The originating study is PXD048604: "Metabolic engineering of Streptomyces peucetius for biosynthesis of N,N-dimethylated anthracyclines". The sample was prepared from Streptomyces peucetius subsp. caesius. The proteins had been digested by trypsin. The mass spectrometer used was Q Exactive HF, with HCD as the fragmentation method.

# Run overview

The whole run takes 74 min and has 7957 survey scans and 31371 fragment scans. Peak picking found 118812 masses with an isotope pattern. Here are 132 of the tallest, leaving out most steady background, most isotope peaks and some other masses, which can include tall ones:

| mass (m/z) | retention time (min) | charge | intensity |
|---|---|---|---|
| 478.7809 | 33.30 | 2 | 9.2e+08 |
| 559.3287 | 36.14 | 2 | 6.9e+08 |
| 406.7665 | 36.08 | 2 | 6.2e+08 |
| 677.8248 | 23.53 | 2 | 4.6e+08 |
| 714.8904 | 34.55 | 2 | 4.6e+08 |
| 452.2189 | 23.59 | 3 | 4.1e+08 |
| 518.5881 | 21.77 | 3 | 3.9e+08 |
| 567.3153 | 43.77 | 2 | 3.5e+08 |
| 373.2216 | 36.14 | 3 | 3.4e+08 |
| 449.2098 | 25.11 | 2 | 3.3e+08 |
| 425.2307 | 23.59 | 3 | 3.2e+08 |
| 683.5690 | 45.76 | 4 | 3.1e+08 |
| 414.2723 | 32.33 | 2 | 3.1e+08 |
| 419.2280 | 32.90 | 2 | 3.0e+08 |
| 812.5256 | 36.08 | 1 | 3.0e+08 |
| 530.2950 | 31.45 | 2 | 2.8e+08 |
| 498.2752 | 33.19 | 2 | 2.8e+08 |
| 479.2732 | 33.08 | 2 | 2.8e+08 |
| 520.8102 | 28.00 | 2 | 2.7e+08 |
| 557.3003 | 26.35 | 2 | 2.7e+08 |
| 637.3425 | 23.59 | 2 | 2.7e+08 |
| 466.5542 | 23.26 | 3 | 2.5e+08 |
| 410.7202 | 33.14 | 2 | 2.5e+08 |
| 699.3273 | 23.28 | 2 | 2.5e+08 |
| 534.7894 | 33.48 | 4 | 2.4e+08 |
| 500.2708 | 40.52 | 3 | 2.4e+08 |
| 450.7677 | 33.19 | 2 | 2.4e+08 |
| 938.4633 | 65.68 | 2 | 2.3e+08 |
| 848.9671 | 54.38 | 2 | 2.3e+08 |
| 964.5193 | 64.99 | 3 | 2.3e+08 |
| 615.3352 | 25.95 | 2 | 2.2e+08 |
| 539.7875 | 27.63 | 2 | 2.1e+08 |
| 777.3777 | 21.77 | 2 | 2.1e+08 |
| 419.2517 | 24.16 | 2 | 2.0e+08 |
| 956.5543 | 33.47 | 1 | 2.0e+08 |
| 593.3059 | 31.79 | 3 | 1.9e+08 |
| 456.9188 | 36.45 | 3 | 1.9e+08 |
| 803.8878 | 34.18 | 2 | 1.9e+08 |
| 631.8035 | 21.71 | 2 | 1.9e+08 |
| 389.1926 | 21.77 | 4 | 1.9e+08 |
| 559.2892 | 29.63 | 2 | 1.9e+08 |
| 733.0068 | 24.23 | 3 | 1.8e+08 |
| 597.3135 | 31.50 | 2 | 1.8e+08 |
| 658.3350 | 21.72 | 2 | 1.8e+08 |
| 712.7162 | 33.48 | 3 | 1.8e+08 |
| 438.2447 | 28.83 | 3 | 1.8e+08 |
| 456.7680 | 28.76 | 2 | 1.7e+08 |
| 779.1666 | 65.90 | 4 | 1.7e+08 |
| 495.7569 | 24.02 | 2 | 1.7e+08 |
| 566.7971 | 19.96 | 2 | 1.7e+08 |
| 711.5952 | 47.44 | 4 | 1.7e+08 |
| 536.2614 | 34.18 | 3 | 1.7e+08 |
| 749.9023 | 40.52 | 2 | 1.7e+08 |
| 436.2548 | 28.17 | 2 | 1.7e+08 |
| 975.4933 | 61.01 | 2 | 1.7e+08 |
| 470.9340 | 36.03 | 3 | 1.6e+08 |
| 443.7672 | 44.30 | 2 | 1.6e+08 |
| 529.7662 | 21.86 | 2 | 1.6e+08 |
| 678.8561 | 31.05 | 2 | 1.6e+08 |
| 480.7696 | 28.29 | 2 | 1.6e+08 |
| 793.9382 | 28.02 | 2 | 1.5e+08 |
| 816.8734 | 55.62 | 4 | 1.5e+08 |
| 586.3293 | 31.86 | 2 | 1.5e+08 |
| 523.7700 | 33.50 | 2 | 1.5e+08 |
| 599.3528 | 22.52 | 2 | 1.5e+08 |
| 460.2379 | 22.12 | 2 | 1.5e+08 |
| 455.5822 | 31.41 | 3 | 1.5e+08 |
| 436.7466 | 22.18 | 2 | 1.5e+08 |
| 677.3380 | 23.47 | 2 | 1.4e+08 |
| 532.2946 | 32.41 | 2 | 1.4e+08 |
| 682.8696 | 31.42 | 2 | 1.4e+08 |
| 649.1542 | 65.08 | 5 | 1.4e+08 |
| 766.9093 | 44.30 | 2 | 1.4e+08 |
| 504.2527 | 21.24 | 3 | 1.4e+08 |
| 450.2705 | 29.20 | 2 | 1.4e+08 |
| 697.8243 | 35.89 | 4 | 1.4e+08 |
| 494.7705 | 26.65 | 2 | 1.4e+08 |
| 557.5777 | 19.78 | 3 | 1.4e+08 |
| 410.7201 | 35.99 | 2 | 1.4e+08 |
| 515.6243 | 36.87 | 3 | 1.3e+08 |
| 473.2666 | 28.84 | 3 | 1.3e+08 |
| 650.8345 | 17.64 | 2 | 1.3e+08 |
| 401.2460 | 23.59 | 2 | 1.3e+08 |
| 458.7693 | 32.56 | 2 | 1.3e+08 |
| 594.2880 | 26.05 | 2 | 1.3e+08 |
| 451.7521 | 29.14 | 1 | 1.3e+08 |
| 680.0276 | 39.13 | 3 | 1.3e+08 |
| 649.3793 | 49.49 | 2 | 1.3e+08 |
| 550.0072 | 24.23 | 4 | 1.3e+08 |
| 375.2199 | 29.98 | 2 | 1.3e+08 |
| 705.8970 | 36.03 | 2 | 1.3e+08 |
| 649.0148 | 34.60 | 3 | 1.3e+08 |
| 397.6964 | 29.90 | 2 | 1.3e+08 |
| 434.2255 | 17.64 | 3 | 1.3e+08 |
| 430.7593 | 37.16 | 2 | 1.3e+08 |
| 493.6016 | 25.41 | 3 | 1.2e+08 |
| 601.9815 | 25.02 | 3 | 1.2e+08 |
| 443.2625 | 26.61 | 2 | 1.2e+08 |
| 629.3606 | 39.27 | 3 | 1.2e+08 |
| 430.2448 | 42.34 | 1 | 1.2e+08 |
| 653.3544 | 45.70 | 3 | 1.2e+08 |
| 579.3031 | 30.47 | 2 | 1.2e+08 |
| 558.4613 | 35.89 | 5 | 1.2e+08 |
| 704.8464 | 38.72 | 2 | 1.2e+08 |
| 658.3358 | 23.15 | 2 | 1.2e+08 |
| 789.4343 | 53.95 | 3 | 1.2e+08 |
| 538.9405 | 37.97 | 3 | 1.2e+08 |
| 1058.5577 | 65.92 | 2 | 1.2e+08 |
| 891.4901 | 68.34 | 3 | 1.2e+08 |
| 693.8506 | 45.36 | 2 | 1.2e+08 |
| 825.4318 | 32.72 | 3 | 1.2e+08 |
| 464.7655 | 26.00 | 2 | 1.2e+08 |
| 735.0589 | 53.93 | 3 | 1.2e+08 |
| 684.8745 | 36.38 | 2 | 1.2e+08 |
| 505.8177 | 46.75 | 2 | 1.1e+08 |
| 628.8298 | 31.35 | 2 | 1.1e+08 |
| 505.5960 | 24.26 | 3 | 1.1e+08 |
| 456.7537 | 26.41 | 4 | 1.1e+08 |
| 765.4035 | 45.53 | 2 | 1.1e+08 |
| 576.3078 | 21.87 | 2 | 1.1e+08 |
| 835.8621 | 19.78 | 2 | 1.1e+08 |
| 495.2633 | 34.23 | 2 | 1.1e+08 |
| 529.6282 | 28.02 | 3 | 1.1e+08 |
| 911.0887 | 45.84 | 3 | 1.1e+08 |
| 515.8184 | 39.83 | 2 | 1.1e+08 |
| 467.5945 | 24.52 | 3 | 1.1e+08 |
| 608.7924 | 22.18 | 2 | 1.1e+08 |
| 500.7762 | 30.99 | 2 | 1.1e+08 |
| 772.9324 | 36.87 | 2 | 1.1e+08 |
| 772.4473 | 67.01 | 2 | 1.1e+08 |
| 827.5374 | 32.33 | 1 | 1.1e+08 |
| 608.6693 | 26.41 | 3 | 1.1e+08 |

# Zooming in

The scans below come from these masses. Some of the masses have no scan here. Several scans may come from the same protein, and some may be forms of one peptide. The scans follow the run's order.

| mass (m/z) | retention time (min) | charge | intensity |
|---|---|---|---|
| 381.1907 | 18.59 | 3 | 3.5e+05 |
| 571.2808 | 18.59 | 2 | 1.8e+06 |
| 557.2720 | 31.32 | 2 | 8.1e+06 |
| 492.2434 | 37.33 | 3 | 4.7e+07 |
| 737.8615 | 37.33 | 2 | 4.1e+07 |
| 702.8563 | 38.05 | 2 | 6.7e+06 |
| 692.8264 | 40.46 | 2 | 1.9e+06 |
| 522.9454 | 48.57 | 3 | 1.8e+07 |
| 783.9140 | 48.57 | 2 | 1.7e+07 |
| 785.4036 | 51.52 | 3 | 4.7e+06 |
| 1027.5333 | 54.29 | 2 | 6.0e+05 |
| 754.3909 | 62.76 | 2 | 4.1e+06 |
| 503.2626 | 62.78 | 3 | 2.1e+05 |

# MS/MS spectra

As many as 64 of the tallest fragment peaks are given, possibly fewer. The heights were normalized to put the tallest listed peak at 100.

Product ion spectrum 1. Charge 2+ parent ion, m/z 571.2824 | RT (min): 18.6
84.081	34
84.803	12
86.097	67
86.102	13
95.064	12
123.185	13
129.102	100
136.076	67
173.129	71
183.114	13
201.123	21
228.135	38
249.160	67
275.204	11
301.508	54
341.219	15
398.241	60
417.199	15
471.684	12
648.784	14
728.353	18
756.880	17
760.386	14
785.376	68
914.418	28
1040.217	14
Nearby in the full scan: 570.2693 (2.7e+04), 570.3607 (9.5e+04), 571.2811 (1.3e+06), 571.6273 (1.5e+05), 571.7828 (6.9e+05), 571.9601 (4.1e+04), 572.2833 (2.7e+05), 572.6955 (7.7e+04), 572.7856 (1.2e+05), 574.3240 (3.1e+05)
Annotation: 84.081 = imm. K-NH3; 129.102 = y1-H2O; 228.135 = b3; 341.219 = y3; 398.241 = y4; 728.353 = y8; 785.376 = y9; 914.418 = y10
Rank 1: AGVEGGGTDGPPK - 90%

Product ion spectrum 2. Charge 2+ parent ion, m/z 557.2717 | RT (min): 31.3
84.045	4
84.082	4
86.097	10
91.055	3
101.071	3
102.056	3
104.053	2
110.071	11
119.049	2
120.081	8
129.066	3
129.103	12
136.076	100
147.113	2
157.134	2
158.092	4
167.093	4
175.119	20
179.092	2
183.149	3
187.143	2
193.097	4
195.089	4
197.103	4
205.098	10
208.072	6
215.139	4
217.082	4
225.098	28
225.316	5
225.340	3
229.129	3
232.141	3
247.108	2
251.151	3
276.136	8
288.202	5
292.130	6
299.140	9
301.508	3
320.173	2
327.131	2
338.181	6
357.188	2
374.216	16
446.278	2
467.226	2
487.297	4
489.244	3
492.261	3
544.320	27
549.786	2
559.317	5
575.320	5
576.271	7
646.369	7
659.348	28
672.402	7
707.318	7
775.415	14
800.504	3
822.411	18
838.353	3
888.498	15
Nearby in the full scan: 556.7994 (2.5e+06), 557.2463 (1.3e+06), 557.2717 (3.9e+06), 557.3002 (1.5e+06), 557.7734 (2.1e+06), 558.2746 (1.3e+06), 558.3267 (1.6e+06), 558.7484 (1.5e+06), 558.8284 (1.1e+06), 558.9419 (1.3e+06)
Annotation: 86.097 = imm. L/I; 101.071 = a2; 129.066 = b2; 136.076 = imm. Y; 158.092 = y1-NH3; 175.119 = y1; 229.129 = y2-NH3; 292.130 = b3; 357.188 = y4-NH3; 374.216 = y4; 487.297 = y5; 544.320 = y6; 659.348 = y7; 822.411 = y8
Rank 1: AGYYDGIGAAR - 99%
Source protein: Glucose-6-phosphate 1-dehydrogenase (zwf, A0ABY6I3T7)
Apparently also in the isolation window: SHLEAMAVVR, charge 2, m/z 556.80; its peaks: 225.098 = b2; 338.181 = b3; 467.226 = b4; 646.369 = y6; 775.415 = y7; 888.498 = y8

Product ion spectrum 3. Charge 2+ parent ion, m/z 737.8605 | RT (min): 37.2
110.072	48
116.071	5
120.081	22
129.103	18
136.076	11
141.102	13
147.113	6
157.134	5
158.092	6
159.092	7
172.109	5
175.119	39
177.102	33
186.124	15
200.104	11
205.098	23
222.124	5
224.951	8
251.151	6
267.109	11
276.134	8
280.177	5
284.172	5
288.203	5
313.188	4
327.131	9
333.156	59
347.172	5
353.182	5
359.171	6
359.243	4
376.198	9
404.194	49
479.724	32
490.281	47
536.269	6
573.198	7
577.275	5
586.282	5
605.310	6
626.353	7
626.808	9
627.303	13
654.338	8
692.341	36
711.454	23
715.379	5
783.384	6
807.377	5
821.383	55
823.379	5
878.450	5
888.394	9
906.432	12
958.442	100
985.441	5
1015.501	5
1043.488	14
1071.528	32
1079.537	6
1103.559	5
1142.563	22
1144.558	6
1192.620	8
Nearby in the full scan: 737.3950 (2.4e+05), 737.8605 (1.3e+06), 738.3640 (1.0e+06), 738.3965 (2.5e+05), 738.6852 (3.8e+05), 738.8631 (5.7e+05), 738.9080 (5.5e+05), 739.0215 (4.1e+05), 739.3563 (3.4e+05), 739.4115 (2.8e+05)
Annotation: 110.072 = imm. H; 120.081 = imm. F; 158.092 = y1-NH3; 172.109 = int. QA-CO; 175.119 = y1; 177.102 = a2; 200.104 = int. QA; 205.098 = b2; 251.151 = int. IH; 267.109 = int. HE; 276.134 = int. FQ; 288.203 = y2; 313.188 = int. QAI; 333.156 = b3; 347.172 = int. FQA; 359.243 = y3; 376.198 = a4; 404.194 = b4; 479.724 = y8^2; 490.281 = y4; 536.269 = y9^2; 605.310 = y5; 626.808 = y11-H2O^2; 627.303 = y11-NH3^2; 654.338 = b6; 692.341 = y6; 783.384 = b7; 821.383 = y7; 958.442 = y8; 985.441 = b9; 1071.528 = y9; 1142.563 = y10
Rank 1: GFQAIHESDMALR - 99%
Source protein: Glutamine synthetase (glnA, A0ABY6I4A8)

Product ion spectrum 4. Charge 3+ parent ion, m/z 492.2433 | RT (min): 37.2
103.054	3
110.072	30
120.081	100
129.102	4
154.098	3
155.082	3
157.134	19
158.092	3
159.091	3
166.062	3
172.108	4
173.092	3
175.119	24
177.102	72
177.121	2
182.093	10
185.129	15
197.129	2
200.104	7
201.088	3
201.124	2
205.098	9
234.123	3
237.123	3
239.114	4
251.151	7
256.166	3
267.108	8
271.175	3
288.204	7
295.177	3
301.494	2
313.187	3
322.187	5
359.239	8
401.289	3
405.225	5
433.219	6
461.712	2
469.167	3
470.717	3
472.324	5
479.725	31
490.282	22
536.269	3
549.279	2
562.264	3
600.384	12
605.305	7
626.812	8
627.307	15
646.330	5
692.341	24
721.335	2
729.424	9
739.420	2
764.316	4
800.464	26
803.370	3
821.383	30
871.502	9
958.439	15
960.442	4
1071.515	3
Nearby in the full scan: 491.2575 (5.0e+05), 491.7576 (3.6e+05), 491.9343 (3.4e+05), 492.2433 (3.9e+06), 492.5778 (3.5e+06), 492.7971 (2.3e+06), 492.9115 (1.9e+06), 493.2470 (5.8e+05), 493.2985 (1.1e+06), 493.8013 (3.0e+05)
Same neutral mass as scan 3, in a different charge state and at about the same time. Recurring here: scan 3's y4, y5, y6, y7, y8, y8^2, y9 and y9^2.
Annotation: 110.072 = imm. H; 120.081 = imm. F; 157.134 = int. AI-CO; 158.092 = y1-NH3; 172.108 = int. QA-CO; 175.119 = y1; 177.102 = a2; 185.129 = int. AI; 200.104 = int. QA; 205.098 = b2; 239.114 = int. HE-CO; 251.151 = int. IH; 267.108 = int. HE; 271.175 = y2-NH3; 288.204 = y2; 313.187 = int. QAI; 322.187 = int. AIH; 359.239 = y3; 469.167 = int. HESD; 470.717 = y8-H2O^2; 479.725 = y8^2; 490.282 = y4; 536.269 = y9^2; 605.305 = y5; 626.812 = y11-H2O^2; 627.307 = y11-NH3^2; 692.341 = y6; 803.370 = y7-H2O; 821.383 = y7; 958.439 = y8; 1071.515 = y9
Rank 1: GFQAIHESDMALR - 99%
Source protein: Glutamine synthetase (glnA, A0ABY6I4A8)

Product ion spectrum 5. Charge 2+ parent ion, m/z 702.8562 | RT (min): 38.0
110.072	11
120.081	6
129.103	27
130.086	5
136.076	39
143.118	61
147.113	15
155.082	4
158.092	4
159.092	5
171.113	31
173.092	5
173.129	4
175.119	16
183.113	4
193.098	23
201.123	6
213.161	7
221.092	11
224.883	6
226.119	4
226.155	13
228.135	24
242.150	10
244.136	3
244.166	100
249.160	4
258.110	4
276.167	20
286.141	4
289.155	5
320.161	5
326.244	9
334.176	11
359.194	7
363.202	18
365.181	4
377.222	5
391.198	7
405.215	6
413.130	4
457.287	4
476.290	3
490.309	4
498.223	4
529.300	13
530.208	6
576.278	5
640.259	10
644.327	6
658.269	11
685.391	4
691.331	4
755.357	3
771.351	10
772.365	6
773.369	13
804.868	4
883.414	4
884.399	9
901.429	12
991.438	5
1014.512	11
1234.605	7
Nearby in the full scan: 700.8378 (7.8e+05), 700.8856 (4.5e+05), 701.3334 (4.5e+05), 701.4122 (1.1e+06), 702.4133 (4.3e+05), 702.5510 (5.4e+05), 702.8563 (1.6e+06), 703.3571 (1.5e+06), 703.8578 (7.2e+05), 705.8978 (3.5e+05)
Annotation: 129.103 = y1-H2O; 130.086 = y1-NH3; 136.076 = imm. Y; 143.118 = a2; 147.113 = y1; 171.113 = b2; 193.098 = int. GY-CO; 221.092 = int. GY; 226.155 = y2-H2O; 228.135 = b3; 242.150 = int. LQ; 244.166 = y2; 258.110 = int. QE; 286.141 = int. DGI; 320.161 = int. VGY; 334.176 = int. GYL; 359.194 = y3; 363.202 = a4; 391.198 = b4; 405.215 = int. YLQ; 529.300 = y5; 644.327 = y6; 755.357 = y7-H2O; 773.369 = y7; 883.414 = y8-H2O; 884.399 = y8-NH3; 901.429 = y8; 1014.512 = y9; 1234.605 = y11
Rank 1: AVGYLQEDGIDPK - 99%
Source protein: Glucose-6-phosphate 1-dehydrogenase (zwf, A0ABY6I3T7)

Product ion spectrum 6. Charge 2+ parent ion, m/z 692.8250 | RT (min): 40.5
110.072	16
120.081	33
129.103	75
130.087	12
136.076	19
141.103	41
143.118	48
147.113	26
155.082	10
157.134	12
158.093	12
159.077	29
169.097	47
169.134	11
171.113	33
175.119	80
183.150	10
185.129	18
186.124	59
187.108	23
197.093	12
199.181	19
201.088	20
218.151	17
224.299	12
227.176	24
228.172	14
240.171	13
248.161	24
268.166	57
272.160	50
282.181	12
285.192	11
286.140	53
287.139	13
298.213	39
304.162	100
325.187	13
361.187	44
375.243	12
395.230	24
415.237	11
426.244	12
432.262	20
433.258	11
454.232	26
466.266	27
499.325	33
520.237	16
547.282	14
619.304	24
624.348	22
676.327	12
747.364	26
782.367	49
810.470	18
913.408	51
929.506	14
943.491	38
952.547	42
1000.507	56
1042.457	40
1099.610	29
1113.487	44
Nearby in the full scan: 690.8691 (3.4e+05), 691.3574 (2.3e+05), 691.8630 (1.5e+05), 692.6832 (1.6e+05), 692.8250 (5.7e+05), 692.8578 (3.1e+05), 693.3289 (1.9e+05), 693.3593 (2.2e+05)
Annotation: 136.076 = imm. Y; 158.093 = y1-NH3; 159.077 = b2; 175.119 = y1; 272.160 = b3; 287.139 = y2-NH3; 304.162 = y2; 325.187 = b4-H2O; 454.232 = b5-H2O; 520.237 = y4; 619.304 = y5; 782.367 = y6; 913.408 = y7; 1042.457 = y8; 1113.487 = y9
Rank 1: TGLAEMYVTDER - 99%

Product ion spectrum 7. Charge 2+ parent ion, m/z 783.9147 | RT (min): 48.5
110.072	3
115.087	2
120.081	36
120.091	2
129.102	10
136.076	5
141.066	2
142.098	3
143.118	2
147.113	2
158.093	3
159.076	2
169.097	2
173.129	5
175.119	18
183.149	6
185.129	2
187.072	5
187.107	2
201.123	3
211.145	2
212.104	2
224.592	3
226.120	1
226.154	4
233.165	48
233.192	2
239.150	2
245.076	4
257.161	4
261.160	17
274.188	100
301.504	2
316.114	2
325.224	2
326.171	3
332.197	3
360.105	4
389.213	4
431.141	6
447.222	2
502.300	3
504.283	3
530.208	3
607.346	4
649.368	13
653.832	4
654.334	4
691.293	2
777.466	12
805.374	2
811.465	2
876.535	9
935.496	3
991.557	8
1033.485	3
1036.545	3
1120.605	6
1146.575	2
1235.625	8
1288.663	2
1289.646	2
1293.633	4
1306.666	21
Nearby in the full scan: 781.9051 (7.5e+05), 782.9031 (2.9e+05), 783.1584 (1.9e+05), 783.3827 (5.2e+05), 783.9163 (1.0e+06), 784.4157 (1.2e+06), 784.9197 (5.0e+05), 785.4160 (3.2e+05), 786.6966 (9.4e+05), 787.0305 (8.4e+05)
Annotation: 120.081 = imm. F; 158.093 = y1-NH3; 159.076 = int. AD-CO; 175.119 = y1; 185.129 = int. IA; 187.072 = int. AD; 233.165 = a2; 245.076 = int. DE; 257.161 = y2-NH3; 261.160 = b2; 274.188 = y2; 316.114 = int. ADE; 332.197 = b3; 360.105 = int. DED; 389.213 = y3; 431.141 = int. ADED; 447.222 = b4; 502.300 = y4; 504.283 = int. KFID; 649.368 = y5; 653.832 = y11^2; 654.334 = y11^2+i; 691.293 = b6; 777.466 = y6; 876.535 = y7; 991.557 = y8; 1120.605 = y9; 1235.625 = y10; 1288.663 = y11-H2O; 1289.646 = y11-NH3; 1293.633 = b11; 1306.666 = y11
Rank 1: FIADEDVKFIDVR - 99%
Source protein: Glutamine synthetase (glnA, A0ABY6I4A8)

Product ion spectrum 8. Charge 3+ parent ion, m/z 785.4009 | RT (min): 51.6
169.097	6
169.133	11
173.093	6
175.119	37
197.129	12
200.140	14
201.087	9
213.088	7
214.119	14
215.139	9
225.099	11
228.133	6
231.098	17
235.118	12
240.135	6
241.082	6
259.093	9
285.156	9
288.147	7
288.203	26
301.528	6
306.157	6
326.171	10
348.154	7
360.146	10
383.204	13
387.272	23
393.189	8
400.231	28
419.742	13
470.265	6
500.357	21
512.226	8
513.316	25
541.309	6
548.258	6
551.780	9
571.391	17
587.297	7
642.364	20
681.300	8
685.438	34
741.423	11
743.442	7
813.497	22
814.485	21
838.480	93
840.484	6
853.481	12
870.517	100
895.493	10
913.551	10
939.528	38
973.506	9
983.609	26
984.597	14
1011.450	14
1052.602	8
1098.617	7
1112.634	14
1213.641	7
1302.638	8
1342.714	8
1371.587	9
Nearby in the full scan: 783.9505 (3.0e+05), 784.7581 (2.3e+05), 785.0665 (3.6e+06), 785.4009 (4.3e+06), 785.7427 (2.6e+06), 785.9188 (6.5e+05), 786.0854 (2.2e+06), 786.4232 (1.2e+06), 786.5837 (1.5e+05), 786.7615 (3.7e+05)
Annotation: 169.097 = b2; 175.119 = y1; 288.147 = b3-H2O; 288.203 = y2; 306.157 = b3; 387.272 = y3; 393.189 = b4; 500.357 = y4; 571.391 = y5; 681.300 = int. PHSPFD; 685.438 = y6; 813.497 = y7; 870.517 = y8; 983.609 = y9; 1011.450 = b10; 1112.634 = y10
Rank 1: APHSPFDSTATEELGQNALVIR picked at isotope +1 - 99%
Source protein: Glucose-6-phosphate 1-dehydrogenase (zwf, A0ABY6I3T7)

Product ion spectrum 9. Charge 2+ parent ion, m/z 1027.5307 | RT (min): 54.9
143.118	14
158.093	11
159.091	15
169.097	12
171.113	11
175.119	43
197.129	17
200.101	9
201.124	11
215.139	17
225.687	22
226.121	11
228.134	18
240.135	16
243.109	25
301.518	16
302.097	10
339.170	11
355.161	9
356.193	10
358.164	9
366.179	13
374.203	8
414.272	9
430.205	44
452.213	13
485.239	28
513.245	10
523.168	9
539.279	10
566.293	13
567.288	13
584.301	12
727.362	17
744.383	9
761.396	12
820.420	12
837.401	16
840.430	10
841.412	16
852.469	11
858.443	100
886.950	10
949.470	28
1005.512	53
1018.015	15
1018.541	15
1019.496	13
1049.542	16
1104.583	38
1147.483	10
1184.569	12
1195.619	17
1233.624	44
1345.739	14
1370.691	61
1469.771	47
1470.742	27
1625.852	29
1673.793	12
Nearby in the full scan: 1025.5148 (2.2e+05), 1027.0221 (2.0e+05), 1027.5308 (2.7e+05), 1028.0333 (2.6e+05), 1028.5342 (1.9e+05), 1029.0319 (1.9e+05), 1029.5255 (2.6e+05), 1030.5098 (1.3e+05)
Annotation: 158.093 = y1-NH3; 175.119 = y1; 215.139 = a2; 228.134 = int. LN; 243.109 = int. NQ; 339.170 = b3-H2O; 356.193 = int. LNQ; 366.179 = int. VHE; 485.239 = b4; 513.245 = int. HEVF; 566.293 = b5-H2O; 584.301 = b5; 761.396 = y6; 820.420 = b7; 840.430 = y7-H2O; 841.412 = y7-NH3; 858.443 = y7; 949.470 = b8; 1005.512 = y8; 1018.015 = prec-H2O^2; 1104.583 = y9; 1195.619 = b10; 1233.624 = y10; 1370.691 = y11; 1469.771 = y12
Rank 1: ELNQVVHEVFPPNEVFR picked at isotope +1 - 99%
Source protein: Glucose-6-phosphate 1-dehydrogenase (zwf, A0ABY6I3T7)

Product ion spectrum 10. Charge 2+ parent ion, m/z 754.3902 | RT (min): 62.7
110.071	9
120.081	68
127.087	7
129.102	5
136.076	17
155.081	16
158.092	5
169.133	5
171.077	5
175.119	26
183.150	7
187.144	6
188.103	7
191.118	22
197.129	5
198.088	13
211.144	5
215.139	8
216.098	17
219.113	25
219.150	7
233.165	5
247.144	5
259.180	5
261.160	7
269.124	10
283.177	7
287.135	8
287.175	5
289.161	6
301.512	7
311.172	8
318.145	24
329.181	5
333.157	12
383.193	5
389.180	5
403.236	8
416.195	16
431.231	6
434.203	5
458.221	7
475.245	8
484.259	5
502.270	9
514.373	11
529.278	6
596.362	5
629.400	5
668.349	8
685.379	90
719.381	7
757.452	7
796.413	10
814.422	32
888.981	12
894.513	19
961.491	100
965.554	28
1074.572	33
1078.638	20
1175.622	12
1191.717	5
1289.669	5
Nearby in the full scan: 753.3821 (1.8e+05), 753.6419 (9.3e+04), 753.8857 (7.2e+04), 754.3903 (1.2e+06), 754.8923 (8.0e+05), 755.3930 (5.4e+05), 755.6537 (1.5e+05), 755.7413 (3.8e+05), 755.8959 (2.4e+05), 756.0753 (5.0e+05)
Annotation: 120.081 = imm. F; 158.092 = y1-NH3; 175.119 = y1; 183.150 = int. PI-CO; 187.144 = int. TL-CO; 188.103 = int. NT-CO; 191.118 = a2; 197.129 = int. TL-H2O; 198.088 = int. NT-H2O; 211.144 = int. PI; 215.139 = int. TL; 216.098 = int. NT; 219.113 = b2; 233.165 = int. LF-CO; 261.160 = int. LF; 269.124 = int. ANT-H2O; 287.135 = int. ANT; 289.161 = y2; 311.172 = int. NTL-H2O; 329.181 = int. NTL; 333.157 = b3; 416.195 = b4-H2O; 434.203 = b4; 475.245 = y3; 529.278 = b5-H2O; 668.349 = y5-NH3; 685.379 = y5; 796.413 = y6-H2O; 814.422 = y6; 961.491 = y7; 1074.572 = y8; 1175.622 = y9; 1289.669 = y10
Rank 1: FANTLFEPIWNR - 99%
Source protein: Glucose-6-phosphate 1-dehydrogenase (zwf, A0ABY6I3T7)

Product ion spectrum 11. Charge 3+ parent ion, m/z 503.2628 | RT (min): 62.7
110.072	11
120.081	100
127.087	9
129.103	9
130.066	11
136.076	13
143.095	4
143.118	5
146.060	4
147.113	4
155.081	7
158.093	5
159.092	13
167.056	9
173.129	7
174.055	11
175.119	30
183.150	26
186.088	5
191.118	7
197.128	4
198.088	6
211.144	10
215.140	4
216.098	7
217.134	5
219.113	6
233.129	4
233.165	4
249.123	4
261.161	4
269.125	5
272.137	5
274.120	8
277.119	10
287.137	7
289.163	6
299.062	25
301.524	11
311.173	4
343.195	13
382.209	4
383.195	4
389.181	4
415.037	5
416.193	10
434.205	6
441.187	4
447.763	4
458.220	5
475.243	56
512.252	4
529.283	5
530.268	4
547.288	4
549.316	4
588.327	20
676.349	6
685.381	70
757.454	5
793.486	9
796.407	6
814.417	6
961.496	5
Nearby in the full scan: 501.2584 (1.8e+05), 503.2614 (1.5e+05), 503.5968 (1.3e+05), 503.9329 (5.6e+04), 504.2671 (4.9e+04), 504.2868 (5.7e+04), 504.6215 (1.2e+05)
Same neutral mass as scan 10, in a different charge state and at about the same time. Shared peaks include scan 10's b2, b4, y1, y2, y3, y5, y6 and y7.
Annotation: 120.081 = imm. F; 158.093 = y1-NH3; 159.092 = imm. W; 175.119 = y1; 183.150 = int. PI-CO; 186.088 = int. AN; 191.118 = a2; 197.128 = int. TL-H2O; 198.088 = int. NT-H2O; 211.144 = int. PI; 215.140 = int. TL; 216.098 = int. NT; 219.113 = b2; 233.165 = int. LF-CO; 249.123 = int. FE-CO; 261.161 = int. LF; 269.125 = int. ANT-H2O; 272.137 = y2-NH3; 277.119 = int. FE; 287.137 = int. ANT; 289.163 = y2; 343.195 = y5^2; 416.193 = b4-H2O; 434.205 = b4; 458.220 = y3-NH3; 475.243 = y3; 529.283 = b5-H2O; 530.268 = b5-NH3; 547.288 = b5; 588.327 = y4; 676.349 = b6-H2O; 685.381 = y5; 796.407 = y6-H2O; 814.417 = y6; 961.496 = y7
Rank 1: FANTLFEPIWNR - 99%
Source protein: Glucose-6-phosphate 1-dehydrogenase (zwf, A0ABY6I3T7)

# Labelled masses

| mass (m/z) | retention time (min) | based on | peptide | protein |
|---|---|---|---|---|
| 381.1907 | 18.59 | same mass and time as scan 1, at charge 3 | AGVEGGGTDGPPK | - |
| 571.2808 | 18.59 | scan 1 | AGVEGGGTDGPPK | - |
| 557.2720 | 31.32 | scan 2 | AGYYDGIGAAR | zwf |
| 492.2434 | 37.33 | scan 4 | GFQAIHESDMALR | glnA |
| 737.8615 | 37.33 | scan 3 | GFQAIHESDMALR | glnA |
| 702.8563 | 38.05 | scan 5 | AVGYLQEDGIDPK | zwf |
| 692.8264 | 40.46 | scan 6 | TGLAEMYVTDER | - |
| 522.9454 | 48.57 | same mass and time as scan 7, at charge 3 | FIADEDVKFIDVR | glnA |
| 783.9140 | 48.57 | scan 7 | FIADEDVKFIDVR | glnA |
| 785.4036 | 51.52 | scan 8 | APHSPFDSTATEELGQNALVIR picked at isotope +1 | zwf |
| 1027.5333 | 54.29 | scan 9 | ELNQVVHEVFPPNEVFR picked at isotope +1 | zwf |
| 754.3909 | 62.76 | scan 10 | FANTLFEPIWNR | zwf |
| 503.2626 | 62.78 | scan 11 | FANTLFEPIWNR | zwf |

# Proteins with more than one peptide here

- Scans 2, 5, 8, 9, 10 and 11: 5 peptides of Glucose-6-phosphate 1-dehydrogenase (zwf, A0ABY6I3T7). These scans cover residues 183-199, 217-228, 248-258, 321-333 and 378-399 of its 510 residues.
- Scans 3, 4 and 7: 2 peptides of Glutamine synthetase (glnA, A0ABY6I4A8). These scans cover residues 11-23 and 56-68 of its 469 residues.